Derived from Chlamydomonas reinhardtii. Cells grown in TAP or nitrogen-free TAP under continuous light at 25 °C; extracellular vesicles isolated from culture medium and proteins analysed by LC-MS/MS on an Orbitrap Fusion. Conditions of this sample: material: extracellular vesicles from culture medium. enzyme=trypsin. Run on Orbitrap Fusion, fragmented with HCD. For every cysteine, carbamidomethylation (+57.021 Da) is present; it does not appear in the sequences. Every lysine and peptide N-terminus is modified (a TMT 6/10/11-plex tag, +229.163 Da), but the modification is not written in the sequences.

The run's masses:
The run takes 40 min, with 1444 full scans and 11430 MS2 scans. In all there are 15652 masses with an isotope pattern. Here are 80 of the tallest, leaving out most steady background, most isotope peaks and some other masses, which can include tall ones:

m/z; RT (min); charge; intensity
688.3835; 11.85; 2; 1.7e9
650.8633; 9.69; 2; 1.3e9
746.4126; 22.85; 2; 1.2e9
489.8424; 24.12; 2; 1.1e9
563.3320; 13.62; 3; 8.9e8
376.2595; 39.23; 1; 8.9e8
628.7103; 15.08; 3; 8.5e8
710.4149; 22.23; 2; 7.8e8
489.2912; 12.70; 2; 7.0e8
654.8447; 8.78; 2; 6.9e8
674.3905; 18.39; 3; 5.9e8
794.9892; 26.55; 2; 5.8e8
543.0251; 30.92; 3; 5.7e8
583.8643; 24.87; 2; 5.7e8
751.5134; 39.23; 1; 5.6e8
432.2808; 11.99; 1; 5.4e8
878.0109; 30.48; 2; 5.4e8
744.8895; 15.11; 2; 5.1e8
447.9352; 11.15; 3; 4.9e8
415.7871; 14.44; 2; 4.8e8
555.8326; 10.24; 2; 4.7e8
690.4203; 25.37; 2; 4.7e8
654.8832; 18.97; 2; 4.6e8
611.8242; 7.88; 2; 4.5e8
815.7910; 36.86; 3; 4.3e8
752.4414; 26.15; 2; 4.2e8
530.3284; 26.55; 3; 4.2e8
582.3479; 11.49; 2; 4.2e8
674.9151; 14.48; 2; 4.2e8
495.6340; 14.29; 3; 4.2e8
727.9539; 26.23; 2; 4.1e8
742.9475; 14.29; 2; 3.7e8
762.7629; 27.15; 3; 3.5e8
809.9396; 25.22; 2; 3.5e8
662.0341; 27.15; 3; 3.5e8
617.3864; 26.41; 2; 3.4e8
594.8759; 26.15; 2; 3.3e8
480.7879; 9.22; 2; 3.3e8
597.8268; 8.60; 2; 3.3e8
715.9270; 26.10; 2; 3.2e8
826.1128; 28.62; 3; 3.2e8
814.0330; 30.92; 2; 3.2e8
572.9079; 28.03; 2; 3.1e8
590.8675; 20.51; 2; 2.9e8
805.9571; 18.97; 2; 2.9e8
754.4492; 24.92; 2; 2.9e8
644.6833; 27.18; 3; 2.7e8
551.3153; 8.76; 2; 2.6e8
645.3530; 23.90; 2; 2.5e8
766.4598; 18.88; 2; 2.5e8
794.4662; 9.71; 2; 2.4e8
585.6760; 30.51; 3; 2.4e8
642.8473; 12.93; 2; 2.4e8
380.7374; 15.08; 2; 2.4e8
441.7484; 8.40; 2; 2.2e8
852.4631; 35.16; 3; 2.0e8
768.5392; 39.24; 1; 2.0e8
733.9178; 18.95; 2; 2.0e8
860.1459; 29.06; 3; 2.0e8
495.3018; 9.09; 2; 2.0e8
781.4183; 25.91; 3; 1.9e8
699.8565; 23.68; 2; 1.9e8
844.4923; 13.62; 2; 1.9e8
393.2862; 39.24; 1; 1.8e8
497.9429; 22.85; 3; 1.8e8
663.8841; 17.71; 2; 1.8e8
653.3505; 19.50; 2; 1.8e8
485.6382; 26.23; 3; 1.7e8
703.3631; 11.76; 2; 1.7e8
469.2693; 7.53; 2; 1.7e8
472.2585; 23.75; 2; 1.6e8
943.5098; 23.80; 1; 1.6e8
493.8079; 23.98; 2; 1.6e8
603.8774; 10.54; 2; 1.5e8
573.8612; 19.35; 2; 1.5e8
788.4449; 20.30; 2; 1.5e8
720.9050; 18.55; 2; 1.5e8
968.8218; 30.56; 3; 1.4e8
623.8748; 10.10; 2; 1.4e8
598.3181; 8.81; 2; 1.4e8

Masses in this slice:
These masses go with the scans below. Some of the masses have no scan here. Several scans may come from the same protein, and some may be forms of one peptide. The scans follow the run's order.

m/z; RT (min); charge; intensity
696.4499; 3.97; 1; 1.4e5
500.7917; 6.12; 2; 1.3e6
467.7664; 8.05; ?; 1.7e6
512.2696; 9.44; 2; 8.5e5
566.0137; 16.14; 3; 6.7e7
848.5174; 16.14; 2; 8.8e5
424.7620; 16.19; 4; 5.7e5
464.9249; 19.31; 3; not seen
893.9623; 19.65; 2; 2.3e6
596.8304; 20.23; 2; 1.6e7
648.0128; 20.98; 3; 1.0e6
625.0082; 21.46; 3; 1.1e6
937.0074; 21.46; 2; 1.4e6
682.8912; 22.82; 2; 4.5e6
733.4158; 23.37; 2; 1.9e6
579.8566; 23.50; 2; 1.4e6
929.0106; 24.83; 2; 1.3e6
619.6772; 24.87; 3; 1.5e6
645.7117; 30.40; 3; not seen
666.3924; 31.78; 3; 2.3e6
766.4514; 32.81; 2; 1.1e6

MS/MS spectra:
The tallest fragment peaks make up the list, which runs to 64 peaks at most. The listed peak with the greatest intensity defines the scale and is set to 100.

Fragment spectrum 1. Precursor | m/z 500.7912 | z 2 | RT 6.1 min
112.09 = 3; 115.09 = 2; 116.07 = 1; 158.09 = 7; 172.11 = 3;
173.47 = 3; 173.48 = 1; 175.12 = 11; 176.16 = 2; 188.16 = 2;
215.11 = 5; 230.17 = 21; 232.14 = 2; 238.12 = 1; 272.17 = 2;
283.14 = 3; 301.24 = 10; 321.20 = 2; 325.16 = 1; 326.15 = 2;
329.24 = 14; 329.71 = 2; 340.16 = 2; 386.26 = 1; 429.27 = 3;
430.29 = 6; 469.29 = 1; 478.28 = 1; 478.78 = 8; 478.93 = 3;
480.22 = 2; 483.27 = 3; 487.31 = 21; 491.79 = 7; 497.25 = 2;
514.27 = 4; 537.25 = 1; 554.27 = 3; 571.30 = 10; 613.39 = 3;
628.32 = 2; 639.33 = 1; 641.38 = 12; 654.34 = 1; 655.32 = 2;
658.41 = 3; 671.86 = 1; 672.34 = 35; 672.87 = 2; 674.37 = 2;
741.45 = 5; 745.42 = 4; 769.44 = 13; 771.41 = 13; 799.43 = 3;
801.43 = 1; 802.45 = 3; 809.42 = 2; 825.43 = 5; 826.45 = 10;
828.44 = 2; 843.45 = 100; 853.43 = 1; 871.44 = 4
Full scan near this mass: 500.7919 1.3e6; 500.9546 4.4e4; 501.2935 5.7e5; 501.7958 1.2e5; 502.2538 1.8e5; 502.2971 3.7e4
Best hit: VTGPGQGR (99%)
Matched peaks: {"672.34": "y7", "230.17": "tag ion", "487.31": "b3", "329.24": "b1", "769.44": "b6", "641.38": "b5", "175.12": "y1", "301.24": "a1", "571.30": "y6", "491.79": "precursor-H2O++", "158.09": "y1-NH3", "430.29": "b2", "215.11": "y2-NH3", "741.45": "a6", "514.27": "y5", "613.39": "a5", "112.09": "immonium R-NH3", "554.27": "y6-NH3", "283.14": "internal-PGQ", "497.25": "y5-NH3", "232.14": "y2", "655.32": "y7-NH3", "340.16": "internal-GPGQ", "654.34": "y7-H2O"}

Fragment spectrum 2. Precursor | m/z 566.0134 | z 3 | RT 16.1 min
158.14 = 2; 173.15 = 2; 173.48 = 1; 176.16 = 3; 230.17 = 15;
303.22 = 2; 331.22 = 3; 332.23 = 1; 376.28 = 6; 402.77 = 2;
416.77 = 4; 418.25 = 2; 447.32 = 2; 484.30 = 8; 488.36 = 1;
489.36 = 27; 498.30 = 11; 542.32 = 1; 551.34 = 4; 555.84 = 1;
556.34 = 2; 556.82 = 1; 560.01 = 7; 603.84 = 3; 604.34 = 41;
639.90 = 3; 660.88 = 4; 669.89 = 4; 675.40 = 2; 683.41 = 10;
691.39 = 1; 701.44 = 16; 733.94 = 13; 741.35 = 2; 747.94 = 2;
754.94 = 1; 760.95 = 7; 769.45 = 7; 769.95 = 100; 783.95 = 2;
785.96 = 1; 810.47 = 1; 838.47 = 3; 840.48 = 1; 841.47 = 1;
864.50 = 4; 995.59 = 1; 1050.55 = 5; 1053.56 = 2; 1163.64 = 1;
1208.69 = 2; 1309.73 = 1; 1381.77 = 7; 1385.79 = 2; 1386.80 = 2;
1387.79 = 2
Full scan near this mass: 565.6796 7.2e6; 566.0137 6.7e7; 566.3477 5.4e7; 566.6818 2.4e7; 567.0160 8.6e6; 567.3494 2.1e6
Best hit: TSGKYPDIK (99%)
Matched peaks: {"604.34": "b7++", "489.36": "y2", "701.44": "y4", "230.17": "tag ion", "498.30": "b5++", "683.41": "y8++", "560.01": "precursor-H2O+++", "376.28": "y1", "864.50": "y5", "660.88": "b8++", "416.77": "b4++", "331.22": "b1", "639.90": "y7++", "675.40": "internal-GKYP", "418.25": "b2", "303.22": "a1", "995.59": "b5"}

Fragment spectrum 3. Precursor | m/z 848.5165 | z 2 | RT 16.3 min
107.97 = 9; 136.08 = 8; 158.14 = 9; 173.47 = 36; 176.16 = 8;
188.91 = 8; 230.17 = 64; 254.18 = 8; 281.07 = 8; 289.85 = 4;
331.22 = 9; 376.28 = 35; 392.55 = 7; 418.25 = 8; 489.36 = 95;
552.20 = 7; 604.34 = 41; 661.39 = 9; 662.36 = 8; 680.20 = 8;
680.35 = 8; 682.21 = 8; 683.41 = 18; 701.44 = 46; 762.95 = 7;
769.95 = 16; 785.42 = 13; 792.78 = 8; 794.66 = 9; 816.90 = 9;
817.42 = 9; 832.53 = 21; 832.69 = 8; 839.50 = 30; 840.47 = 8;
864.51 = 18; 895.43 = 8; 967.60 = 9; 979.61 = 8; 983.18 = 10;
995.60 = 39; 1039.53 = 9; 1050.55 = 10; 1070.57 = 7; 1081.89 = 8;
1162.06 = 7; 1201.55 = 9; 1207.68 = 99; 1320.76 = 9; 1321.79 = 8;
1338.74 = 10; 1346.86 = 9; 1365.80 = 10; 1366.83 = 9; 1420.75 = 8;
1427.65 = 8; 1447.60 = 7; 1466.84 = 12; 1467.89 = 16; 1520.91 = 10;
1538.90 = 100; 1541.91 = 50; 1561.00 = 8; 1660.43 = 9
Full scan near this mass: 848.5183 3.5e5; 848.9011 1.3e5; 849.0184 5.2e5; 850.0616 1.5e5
Same neutral mass as scan 2, at another charge and at about the same time. Shared peaks include scan 2's b2, b5, b7++, y1, y2, y4, y5 and y8++.
Best hit: TSGKYPDIK (99%)
Matched peaks: {"1207.68": "b7", "489.36": "y2", "230.17": "tag ion", "701.44": "y4", "604.34": "b7++", "995.60": "b5", "376.28": "y1", "832.53": "b4", "864.51": "y5", "683.41": "y8++", "1320.76": "b8", "967.60": "a5", "331.22": "b1", "418.25": "b2", "136.08": "immonium Y"}

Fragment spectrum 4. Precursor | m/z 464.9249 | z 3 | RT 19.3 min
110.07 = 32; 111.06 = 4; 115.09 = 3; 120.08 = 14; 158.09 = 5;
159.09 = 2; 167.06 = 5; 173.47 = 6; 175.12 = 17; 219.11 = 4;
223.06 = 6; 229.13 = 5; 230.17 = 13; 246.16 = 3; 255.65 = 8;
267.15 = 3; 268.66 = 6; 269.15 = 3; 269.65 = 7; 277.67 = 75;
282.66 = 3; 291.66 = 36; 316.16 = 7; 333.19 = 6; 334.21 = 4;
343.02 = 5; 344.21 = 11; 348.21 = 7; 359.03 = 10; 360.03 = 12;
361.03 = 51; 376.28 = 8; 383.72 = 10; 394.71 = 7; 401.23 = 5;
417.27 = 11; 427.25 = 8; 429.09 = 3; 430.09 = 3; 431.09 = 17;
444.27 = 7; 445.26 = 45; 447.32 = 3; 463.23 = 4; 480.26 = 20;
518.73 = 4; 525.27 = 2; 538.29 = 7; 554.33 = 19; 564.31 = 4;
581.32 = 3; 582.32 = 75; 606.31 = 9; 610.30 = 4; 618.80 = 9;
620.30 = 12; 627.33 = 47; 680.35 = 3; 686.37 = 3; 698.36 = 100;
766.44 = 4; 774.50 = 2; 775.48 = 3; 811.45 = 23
Best hit: NTHIAFFSAR (99%)
Matched peaks: {"698.36": "y6", "582.32": "b3", "627.33": "y5", "445.26": "b2", "291.66": "b3++", "110.07": "immonium H", "811.45": "y7", "480.26": "y4", "554.33": "a3", "175.12": "y1", "120.08": "immonium F", "230.17": "tag ion", "344.21": "b1", "417.27": "a2", "383.72": "b5++", "427.25": "b2-H2O", "316.16": "y3-NH3", "348.21": "b4++", "333.19": "y3", "158.09": "y1-NH3", "229.13": "y2-NH3", "463.23": "y4-NH3", "610.30": "y5-NH3", "766.44": "b5", "564.31": "b3-H2O", "219.11": "internal-AF", "282.66": "b3-H2O++", "246.16": "y2", "680.35": "y6-H2O"}

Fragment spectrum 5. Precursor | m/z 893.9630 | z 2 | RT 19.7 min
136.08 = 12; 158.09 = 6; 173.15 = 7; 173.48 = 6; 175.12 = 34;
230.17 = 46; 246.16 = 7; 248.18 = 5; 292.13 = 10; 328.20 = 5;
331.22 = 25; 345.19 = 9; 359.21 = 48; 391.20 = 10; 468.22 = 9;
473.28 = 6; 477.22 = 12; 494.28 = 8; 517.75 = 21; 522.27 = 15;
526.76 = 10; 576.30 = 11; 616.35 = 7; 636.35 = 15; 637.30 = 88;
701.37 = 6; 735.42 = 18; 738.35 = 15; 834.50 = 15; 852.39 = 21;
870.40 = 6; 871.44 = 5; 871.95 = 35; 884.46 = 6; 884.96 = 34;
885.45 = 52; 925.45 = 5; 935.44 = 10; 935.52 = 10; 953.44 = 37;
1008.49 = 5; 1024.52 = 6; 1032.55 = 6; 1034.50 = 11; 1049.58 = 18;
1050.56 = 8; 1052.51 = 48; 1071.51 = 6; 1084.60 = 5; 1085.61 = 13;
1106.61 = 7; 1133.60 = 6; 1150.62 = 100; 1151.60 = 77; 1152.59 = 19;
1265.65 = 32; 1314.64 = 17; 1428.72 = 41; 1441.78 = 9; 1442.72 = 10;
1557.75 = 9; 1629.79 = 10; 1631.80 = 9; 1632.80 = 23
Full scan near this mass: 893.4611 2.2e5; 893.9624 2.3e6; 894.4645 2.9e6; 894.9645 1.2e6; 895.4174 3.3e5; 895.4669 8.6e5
Best hit: EYDTNTVVYQVAR (99%)
Matched peaks: {"1150.62": "y10", "637.30": "b3", "885.45": "precursor-NH3++", "359.21": "b1", "1052.51": "b7", "230.17": "tag ion", "1428.72": "y12", "953.44": "b6", "884.96": "precursor-H2O++", "175.12": "y1", "1265.65": "y11", "331.22": "a1", "852.39": "b5", "1049.58": "y9", "735.42": "y6", "1314.64": "b9", "522.27": "b2", "636.35": "y5", "738.35": "b4", "136.08": "immonium Y", "1034.50": "b7-H2O", "292.13": "internal-YQ", "935.44": "b6-H2O", "391.20": "internal-VYQ", "494.28": "a2", "246.16": "y2", "1032.55": "y9-NH3", "1024.52": "a7", "1133.60": "y10-NH3", "473.28": "y4", "158.09": "y1-NH3", "925.45": "a6", "328.20": "y3-NH3"}

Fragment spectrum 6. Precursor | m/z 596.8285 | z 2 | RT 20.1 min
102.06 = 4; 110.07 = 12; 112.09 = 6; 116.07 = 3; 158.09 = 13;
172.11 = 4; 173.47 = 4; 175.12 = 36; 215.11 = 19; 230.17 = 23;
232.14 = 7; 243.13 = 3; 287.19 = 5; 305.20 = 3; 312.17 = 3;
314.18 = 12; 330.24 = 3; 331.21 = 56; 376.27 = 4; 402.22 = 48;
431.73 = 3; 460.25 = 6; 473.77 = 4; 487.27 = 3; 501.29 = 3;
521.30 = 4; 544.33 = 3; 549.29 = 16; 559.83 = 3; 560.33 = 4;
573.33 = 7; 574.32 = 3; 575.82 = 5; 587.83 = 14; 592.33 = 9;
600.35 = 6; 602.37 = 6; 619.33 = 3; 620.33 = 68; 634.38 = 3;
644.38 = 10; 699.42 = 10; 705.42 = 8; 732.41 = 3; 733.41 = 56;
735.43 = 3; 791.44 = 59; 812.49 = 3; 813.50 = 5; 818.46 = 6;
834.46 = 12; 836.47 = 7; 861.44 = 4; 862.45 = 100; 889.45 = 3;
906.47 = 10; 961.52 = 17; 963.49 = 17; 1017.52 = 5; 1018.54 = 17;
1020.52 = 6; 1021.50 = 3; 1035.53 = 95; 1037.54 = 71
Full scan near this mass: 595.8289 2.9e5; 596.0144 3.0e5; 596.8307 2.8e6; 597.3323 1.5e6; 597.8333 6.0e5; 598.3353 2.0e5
Best hit: GDFAIEVGR (99%)
Matched peaks: {"862.45": "b6", "620.33": "b4", "791.44": "y7", "733.41": "b5", "331.21": "y3", "402.22": "b2", "175.12": "y1", "230.17": "tag ion", "215.11": "y2-NH3", "961.52": "b7", "1018.54": "b8", "549.29": "b3", "587.83": "precursor-H2O++", "158.09": "y1-NH3", "314.18": "y3-NH3", "834.46": "a6", "644.38": "y6", "906.47": "y8", "592.33": "a4", "705.42": "a5", "573.33": "y5", "232.14": "y2", "112.09": "immonium R-NH3", "460.25": "y4", "287.19": "b1", "102.06": "immonium E", "521.30": "a3", "889.45": "y8-NH3", "243.13": "internal-IE"}

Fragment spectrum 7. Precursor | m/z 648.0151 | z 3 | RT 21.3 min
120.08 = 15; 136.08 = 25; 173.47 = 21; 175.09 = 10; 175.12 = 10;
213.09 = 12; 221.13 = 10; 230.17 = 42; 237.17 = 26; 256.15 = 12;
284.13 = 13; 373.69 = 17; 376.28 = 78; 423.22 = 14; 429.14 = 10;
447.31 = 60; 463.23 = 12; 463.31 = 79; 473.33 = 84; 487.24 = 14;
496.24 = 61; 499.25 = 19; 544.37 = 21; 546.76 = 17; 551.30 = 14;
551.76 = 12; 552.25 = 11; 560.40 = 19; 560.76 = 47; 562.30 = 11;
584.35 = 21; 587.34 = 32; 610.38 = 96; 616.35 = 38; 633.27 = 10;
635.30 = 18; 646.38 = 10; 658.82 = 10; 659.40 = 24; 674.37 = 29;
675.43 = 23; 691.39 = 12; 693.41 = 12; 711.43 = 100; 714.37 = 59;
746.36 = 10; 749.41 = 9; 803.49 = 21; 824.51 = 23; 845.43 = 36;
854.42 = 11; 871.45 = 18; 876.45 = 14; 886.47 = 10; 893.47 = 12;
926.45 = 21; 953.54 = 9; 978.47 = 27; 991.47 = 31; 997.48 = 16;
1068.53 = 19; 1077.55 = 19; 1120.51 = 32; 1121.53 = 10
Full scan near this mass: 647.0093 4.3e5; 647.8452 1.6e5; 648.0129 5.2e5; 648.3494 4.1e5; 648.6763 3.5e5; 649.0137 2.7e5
Best hit: GYTYPDAAAGADIAK (99%)
Matched peaks: {"376.28": "y1", "447.31": "y2", "714.37": "b4", "230.17": "tag ion", "136.08": "immonium Y", "675.43": "y4", "926.45": "b6", "803.49": "y6", "560.40": "y3", "1068.53": "b8", "997.48": "b7", "551.30": "b3"}

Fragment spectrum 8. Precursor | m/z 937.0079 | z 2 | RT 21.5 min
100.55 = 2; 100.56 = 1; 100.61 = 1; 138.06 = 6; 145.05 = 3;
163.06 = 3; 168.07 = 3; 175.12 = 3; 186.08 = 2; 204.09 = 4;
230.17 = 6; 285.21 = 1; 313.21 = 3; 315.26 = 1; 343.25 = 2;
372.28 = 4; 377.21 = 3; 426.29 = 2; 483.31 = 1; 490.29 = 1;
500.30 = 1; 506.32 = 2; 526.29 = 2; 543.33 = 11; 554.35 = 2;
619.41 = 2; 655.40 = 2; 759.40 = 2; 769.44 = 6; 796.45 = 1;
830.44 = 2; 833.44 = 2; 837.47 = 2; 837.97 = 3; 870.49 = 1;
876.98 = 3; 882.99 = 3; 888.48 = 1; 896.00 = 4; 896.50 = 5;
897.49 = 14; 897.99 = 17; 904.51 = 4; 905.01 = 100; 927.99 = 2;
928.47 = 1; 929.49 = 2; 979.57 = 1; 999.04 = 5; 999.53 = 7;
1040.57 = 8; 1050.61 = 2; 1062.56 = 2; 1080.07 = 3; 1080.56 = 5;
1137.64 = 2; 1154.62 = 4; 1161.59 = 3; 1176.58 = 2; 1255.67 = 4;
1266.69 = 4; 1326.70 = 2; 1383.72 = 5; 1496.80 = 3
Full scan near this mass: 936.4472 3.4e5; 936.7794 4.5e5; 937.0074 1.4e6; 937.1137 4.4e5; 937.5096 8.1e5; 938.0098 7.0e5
Best hit: M(ox)IGATNPLASEPGTIR (99%)
Matched peaks: {"905.01": "precursor-CH4SO++", "543.33": "y5", "1040.57": "y10", "230.17": "tag ion", "769.44": "b6-CH4SO", "1383.72": "y14", "1266.69": "b11-CH4SO", "1154.62": "y11", "1255.67": "y12", "1496.80": "y15", "175.12": "y1", "377.21": "b1", "833.44": "b6", "526.29": "y5-NH3", "655.40": "b5-CH4SO", "830.44": "y8", "554.35": "b4-CH4SO", "1050.61": "b9-CH4SO", "426.29": "b2-CH4SO", "759.40": "y7", "1326.70": "y13", "483.31": "b3-CH4SO", "490.29": "b2"}

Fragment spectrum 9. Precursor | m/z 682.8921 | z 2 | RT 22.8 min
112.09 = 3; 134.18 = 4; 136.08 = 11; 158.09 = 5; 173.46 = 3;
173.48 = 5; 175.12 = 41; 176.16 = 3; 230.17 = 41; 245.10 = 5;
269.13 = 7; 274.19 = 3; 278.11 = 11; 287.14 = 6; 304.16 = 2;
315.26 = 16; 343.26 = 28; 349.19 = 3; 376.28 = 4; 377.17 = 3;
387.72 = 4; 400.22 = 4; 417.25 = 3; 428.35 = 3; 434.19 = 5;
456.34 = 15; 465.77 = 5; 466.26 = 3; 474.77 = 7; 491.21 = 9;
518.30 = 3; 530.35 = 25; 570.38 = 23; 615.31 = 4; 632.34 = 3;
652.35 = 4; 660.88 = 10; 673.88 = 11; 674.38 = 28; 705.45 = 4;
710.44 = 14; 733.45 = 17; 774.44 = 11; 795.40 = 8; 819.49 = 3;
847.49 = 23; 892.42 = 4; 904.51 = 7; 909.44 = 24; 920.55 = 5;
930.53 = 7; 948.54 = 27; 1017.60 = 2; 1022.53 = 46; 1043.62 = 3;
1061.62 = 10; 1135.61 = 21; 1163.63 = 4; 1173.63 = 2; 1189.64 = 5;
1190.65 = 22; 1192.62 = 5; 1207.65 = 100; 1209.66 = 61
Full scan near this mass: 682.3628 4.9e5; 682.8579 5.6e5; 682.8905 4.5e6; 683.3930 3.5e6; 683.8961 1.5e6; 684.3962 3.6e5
Best hit: LLNYNTLER (99%)
Matched peaks: {"1022.53": "y8", "175.12": "y1", "230.17": "tag ion", "674.38": "precursor-NH3++", "343.26": "b1", "948.54": "b6", "909.44": "y7", "570.38": "b3", "847.49": "b5", "1190.65": "b8", "733.45": "b4", "315.26": "a1", "456.34": "b2", "136.08": "immonium Y", "673.88": "precursor-H2O++", "278.11": "internal-NY", "1061.62": "b7", "795.40": "y6", "930.53": "b6-H2O", "287.14": "y2-NH3", "158.09": "y1-NH3", "705.45": "a4", "615.31": "y5-NH3", "892.42": "y7-NH3", "400.22": "y3-NH3", "518.30": "y4", "428.35": "a2", "417.25": "y3", "632.34": "y5", "112.09": "immonium R-NH3", "1043.62": "b7-H2O", "304.16": "y2", "1173.63": "b8-NH3"}

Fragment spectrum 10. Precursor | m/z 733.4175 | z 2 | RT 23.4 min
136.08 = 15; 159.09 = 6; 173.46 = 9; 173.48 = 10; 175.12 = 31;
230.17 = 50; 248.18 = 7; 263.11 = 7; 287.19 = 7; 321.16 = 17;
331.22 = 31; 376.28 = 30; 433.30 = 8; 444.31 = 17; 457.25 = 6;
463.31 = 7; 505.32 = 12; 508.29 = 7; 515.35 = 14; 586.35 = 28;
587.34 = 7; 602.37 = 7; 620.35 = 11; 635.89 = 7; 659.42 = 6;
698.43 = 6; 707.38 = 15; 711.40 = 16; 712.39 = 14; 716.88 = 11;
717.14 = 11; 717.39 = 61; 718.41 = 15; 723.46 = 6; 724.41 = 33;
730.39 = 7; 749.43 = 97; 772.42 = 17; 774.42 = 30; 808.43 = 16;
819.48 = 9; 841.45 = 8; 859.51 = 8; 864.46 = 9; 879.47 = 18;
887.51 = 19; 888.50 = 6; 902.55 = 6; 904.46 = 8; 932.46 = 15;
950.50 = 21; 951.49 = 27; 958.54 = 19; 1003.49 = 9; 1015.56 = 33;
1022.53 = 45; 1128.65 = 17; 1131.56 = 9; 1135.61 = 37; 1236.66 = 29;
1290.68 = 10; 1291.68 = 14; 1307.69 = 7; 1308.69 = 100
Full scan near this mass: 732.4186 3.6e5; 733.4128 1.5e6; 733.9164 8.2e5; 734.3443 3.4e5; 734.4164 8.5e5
Best hit: TIASDGIAGLYR (99%)
Matched peaks: {"749.43": "y7", "717.39": "b5", "230.17": "tag ion", "1022.53": "y10", "1135.61": "y11", "724.41": "precursor-H2O++", "1015.56": "b9", "331.22": "b1", "175.12": "y1", "774.42": "b6", "951.49": "y9", "958.54": "b8", "887.51": "b7", "444.31": "b2", "321.16": "y2-NH3", "1128.65": "b10", "136.08": "immonium Y", "515.35": "b3", "864.46": "y8", "859.51": "a7", "602.37": "b4", "508.29": "y4"}

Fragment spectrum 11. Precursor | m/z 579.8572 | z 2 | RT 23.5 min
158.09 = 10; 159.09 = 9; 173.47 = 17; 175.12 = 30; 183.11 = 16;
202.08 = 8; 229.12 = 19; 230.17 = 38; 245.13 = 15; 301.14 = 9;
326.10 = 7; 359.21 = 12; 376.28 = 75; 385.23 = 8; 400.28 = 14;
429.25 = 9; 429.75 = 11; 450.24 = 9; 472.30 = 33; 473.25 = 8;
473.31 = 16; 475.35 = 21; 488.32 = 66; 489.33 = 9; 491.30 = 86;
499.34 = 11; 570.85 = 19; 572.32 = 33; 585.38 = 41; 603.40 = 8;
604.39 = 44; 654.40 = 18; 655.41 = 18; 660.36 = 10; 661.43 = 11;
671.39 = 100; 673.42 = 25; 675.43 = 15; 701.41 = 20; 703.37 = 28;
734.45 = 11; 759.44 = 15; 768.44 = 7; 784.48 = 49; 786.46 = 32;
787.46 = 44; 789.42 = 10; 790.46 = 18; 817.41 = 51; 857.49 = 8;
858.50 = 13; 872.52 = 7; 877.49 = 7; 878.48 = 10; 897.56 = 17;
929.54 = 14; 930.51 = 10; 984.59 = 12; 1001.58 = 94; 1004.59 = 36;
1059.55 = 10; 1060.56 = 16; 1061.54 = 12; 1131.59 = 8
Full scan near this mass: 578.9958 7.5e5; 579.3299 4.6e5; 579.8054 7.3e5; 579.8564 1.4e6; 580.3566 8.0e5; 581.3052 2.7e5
Best hit: GLVGDIISR (99%)
Matched peaks: {"671.39": "b5", "488.32": "y4", "784.48": "b6", "230.17": "tag ion", "175.12": "y1", "570.85": "precursor-H2O++", "897.56": "b7", "759.44": "y7", "245.13": "y2-NH3", "400.28": "b2", "984.59": "b8", "499.34": "b3", "660.36": "y6", "158.09": "y1-NH3", "872.52": "y8"}

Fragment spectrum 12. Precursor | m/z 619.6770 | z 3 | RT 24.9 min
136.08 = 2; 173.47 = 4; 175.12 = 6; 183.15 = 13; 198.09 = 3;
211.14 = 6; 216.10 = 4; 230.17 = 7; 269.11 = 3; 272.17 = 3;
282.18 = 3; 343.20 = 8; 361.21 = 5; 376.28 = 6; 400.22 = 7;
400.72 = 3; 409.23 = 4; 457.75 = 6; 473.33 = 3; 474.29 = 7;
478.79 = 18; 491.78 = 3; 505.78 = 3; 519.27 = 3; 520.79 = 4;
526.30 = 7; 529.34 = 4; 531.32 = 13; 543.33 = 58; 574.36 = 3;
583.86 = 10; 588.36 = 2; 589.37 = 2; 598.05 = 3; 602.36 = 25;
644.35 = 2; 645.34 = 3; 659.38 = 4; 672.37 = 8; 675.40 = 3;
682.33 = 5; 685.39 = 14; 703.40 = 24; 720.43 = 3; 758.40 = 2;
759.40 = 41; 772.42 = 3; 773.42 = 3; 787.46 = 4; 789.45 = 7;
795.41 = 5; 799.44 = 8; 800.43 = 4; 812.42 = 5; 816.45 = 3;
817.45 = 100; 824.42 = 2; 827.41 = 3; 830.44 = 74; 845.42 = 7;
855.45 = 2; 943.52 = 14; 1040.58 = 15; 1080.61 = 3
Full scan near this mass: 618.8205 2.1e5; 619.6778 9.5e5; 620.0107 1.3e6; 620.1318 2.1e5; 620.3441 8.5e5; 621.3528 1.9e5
Compared with scan 8, this peptide measures about 15.99 Da lighter. Shared peaks include that scan's y1, y5, y7, y8 and y10. Shifted by that mass: scan 8's b1 to 361.21, b2 to 474.29, b6 to 817.45.
Best hit: MIGATNPLASEPGTIR (99%)
Matched peaks: {"817.45": "b6", "830.44": "y8", "543.33": "y5", "759.40": "y7", "602.36": "b4", "703.40": "b5", "1040.58": "y10", "685.39": "b5-H2O", "943.52": "y9", "531.32": "b3", "183.15": "internal-PL-CO", "799.44": "b6-H2O", "343.20": "internal-IGAT", "672.37": "y6", "789.45": "a6", "526.30": "y5-NH3", "230.17": "tag ion", "474.29": "b2", "175.12": "y1", "211.14": "internal-PL", "361.21": "b1", "812.42": "y8-H2O", "216.10": "internal-TN", "520.79": "y10++", "282.18": "internal-PLA", "198.09": "internal-TN-H2O", "272.17": "y5++", "574.36": "a4", "1080.61": "b9-H2O"}

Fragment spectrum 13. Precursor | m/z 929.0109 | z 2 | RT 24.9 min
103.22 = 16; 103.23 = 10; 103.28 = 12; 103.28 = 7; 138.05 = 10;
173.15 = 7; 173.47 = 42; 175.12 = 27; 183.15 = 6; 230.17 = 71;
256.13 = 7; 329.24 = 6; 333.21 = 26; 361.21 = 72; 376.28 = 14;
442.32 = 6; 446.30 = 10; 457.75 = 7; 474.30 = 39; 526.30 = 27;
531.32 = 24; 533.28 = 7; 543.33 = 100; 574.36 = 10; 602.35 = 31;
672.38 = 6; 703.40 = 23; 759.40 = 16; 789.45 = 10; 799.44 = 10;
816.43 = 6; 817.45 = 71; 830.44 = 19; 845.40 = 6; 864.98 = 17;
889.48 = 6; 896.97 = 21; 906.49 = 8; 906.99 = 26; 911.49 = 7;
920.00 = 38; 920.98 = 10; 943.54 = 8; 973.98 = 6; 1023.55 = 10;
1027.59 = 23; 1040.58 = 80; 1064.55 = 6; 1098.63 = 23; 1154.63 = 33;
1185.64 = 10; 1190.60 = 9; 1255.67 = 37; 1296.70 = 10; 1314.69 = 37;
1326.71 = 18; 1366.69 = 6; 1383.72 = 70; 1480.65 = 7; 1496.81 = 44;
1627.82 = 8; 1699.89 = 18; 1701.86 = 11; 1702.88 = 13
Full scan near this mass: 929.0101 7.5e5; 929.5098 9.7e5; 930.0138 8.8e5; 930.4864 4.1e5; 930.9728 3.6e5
The same neutral mass as scan 12, at another charge and at about the same time. Shared peaks include that scan's b5, b6, y1, y5, y6, y7, y8 and y10.
Best hit: MIGATNPLASEPGTIR (99%)
Matched peaks: {"543.33": "y5", "1040.58": "y10", "361.21": "b1", "230.17": "tag ion", "817.45": "b6", "1383.72": "y14", "1496.81": "y15", "474.30": "b2", "920.00": "precursor-H2O++", "1314.69": "b11", "1255.67": "y12", "1154.63": "y11", "602.35": "b4", "175.12": "y1", "526.30": "y5-NH3", "333.21": "a1", "531.32": "b3", "1027.59": "b8", "703.40": "b5", "1098.63": "b9", "830.44": "y8", "1326.71": "y13", "759.40": "y7", "799.44": "b6-H2O", "1023.55": "y10-NH3", "446.30": "a2", "574.36": "a4", "789.45": "a6", "1296.70": "b11-H2O", "256.13": "internal-PGT", "1366.69": "y14-NH3", "672.38": "y6"}

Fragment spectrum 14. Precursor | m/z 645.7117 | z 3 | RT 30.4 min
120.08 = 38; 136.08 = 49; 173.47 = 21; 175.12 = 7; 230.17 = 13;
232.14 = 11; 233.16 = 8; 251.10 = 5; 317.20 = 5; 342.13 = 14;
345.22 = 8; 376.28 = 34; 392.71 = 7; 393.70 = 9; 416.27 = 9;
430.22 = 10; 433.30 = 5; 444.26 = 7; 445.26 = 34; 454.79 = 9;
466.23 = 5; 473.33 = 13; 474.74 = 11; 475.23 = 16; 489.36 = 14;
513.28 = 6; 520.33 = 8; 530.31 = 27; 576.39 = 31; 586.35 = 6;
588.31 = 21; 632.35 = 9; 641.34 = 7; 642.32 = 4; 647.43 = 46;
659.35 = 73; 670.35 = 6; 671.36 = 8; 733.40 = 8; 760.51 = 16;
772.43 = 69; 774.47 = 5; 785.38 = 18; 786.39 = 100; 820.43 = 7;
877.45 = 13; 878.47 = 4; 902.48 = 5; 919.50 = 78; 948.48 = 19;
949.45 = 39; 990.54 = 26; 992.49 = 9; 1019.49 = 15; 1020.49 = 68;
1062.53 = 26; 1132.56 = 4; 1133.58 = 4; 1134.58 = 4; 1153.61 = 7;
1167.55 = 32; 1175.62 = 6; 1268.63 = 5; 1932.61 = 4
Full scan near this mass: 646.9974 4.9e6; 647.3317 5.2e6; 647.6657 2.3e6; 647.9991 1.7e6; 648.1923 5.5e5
Best hit: SVSETSGANLLASLK (99%)
Matched peaks: {"647.43": "y4", "376.28": "y1", "576.39": "y3", "1062.53": "b9", "948.48": "b8", "760.51": "y5", "489.36": "y2", "877.45": "b7", "230.17": "tag ion", "632.35": "b4", "416.27": "b2", "733.40": "b5", "820.43": "b6", "1175.62": "b10", "317.20": "b1"}

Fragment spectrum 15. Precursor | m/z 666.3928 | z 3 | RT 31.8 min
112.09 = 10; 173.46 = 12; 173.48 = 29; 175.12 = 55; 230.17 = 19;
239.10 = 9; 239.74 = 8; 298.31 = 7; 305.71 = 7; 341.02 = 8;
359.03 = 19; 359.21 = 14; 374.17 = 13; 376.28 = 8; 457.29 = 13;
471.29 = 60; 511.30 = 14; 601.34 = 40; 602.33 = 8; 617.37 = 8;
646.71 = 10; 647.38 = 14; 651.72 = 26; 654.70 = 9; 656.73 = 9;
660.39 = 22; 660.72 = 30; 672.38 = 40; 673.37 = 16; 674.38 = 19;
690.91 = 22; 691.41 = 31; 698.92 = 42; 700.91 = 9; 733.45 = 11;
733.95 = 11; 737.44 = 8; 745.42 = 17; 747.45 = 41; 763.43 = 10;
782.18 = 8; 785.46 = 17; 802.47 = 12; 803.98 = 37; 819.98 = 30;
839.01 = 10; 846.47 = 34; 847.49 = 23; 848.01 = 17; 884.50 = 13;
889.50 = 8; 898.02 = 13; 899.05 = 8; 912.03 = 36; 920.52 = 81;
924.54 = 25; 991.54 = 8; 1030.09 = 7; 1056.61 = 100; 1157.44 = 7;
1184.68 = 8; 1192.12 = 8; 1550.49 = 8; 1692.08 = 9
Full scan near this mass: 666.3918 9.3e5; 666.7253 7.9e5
Best hit: ELEALRPLTAGILSER (99%)
Matched peaks: {"1056.61": "y10", "471.29": "b6++", "175.12": "y1", "698.92": "y13++", "747.45": "b12++", "672.38": "b4", "601.34": "b3", "803.98": "b13++", "912.03": "b15++", "846.47": "y8", "691.41": "b11++ 13C", "819.98": "y15++", "660.72": "precursor-NH3+++", "924.54": "b6-NH3", "847.49": "b14++", "690.91": "b11++", "660.39": "precursor-H2O+++", "674.38": "y6", "230.17": "tag ion", "745.42": "y7", "785.46": "b5", "359.21": "b1", "511.30": "b7-NH3++", "374.17": "y3-NH3", "112.09": "immonium R-NH3", "763.43": "y14++", "617.37": "y5"}

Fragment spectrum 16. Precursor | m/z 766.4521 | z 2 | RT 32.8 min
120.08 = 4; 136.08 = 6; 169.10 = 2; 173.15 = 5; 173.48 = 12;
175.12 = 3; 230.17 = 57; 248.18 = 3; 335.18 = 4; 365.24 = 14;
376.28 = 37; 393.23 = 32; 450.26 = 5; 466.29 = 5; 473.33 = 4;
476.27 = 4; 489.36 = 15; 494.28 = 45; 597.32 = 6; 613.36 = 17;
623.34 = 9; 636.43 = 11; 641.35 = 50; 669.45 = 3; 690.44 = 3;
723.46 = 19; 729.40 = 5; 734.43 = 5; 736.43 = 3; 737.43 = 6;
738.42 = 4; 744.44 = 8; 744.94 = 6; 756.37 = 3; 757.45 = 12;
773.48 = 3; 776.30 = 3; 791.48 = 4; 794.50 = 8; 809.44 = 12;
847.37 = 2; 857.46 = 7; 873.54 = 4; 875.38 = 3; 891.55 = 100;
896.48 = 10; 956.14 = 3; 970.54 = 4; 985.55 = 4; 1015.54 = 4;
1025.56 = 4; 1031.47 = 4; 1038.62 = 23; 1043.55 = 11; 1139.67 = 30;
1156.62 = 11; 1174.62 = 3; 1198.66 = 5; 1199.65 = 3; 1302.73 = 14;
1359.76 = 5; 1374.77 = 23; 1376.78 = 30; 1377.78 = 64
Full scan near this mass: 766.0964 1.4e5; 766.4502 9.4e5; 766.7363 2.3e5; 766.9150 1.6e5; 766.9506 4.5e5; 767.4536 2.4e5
Best hit: YTFPASFLK (99%)
Matched peaks: {"891.55": "y6", "230.17": "tag ion", "641.35": "b3", "494.28": "b2", "376.28": "y1", "393.23": "b1", "1139.67": "y8", "1038.62": "y7", "723.46": "y4", "613.36": "a3", "489.36": "y2", "365.24": "a1", "757.45": "precursor-H2O++", "809.44": "b5", "1156.62": "b8", "1043.55": "b7", "636.43": "y3", "896.48": "b6", "623.34": "b3-H2O", "794.50": "y5", "136.08": "immonium Y", "466.29": "a2", "476.27": "b2-H2O", "120.08": "immonium F", "873.54": "y6-H2O", "169.10": "internal-PA"}

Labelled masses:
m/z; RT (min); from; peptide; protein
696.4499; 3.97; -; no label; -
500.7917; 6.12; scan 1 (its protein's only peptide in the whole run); VTGPGQGR; rps11 (rests on one peptide)
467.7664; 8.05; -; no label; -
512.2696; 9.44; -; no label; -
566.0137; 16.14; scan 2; TSGKYPDIK; Uncharacterized protein (A8HQC6)
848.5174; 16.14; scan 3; TSGKYPDIK; Uncharacterized protein (A8HQC6)
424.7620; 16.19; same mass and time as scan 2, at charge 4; TSGKYPDIK; Uncharacterized protein (A8HQC6)
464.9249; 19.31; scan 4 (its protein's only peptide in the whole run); NTHIAFFSAR; Pyrrolo-quinoline quinone repeat domain-containing protein (A0A2K3CSM3) (rests on one peptide)
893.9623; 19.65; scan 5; EYDTNTVVYQVAR; GMP phosphodiesterase delta subunit domain-containing protein (A8JFW5)
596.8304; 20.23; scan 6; GDFAIEVGR; Nucleoside diphosphate kinase (A8J9H8)
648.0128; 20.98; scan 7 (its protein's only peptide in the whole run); GYTYPDAAAGADIAK; CTR1 (rests on one peptide)
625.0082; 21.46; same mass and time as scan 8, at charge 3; M(ox)IGATNPLASEPGTIR; Nucleoside diphosphate kinase (A8J9H8)
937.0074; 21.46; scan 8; M(ox)IGATNPLASEPGTIR; Nucleoside diphosphate kinase (A8J9H8)
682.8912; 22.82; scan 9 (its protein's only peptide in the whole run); LLNYNTLER; DNA-directed RNA polymerases I, II, and III subunit RPABC5 (A8HSJ0) (rests on one peptide)
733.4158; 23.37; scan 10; TIASDGIAGLYR; ABT
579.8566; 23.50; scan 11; GLVGDIISR; a variant or close relative of Nucleoside diphosphate kinase (A8J9H8)
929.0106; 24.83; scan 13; MIGATNPLASEPGTIR; Nucleoside diphosphate kinase (A8J9H8)
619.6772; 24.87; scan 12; MIGATNPLASEPGTIR; Nucleoside diphosphate kinase (A8J9H8)
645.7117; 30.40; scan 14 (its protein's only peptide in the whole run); SVSETSGANLLASLK; Uncharacterized protein (A0A2K3E0I6) (rests on one peptide)
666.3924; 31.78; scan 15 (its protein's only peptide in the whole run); ELEALRPLTAGILSER; 5-oxoprolinase (A0A2K3DJF9) (rests on one peptide)
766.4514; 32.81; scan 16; YTFPASFLK; GMP phosphodiesterase delta subunit domain-containing protein (A8JFW5)

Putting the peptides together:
- Scans 5 and 16: 2 peptides of GMP phosphodiesterase delta subunit domain-containing protein (CHLRE_07g356400v5, A8JFW5). These scans cover residues 39-51 and 75-83 of its 183 residues.
- Scans 6, 8, 11, 12 and 13: 3 peptides of Nucleoside diphosphate kinase (CHLRE_16g650550v5, A8J9H8) or of its close relatives.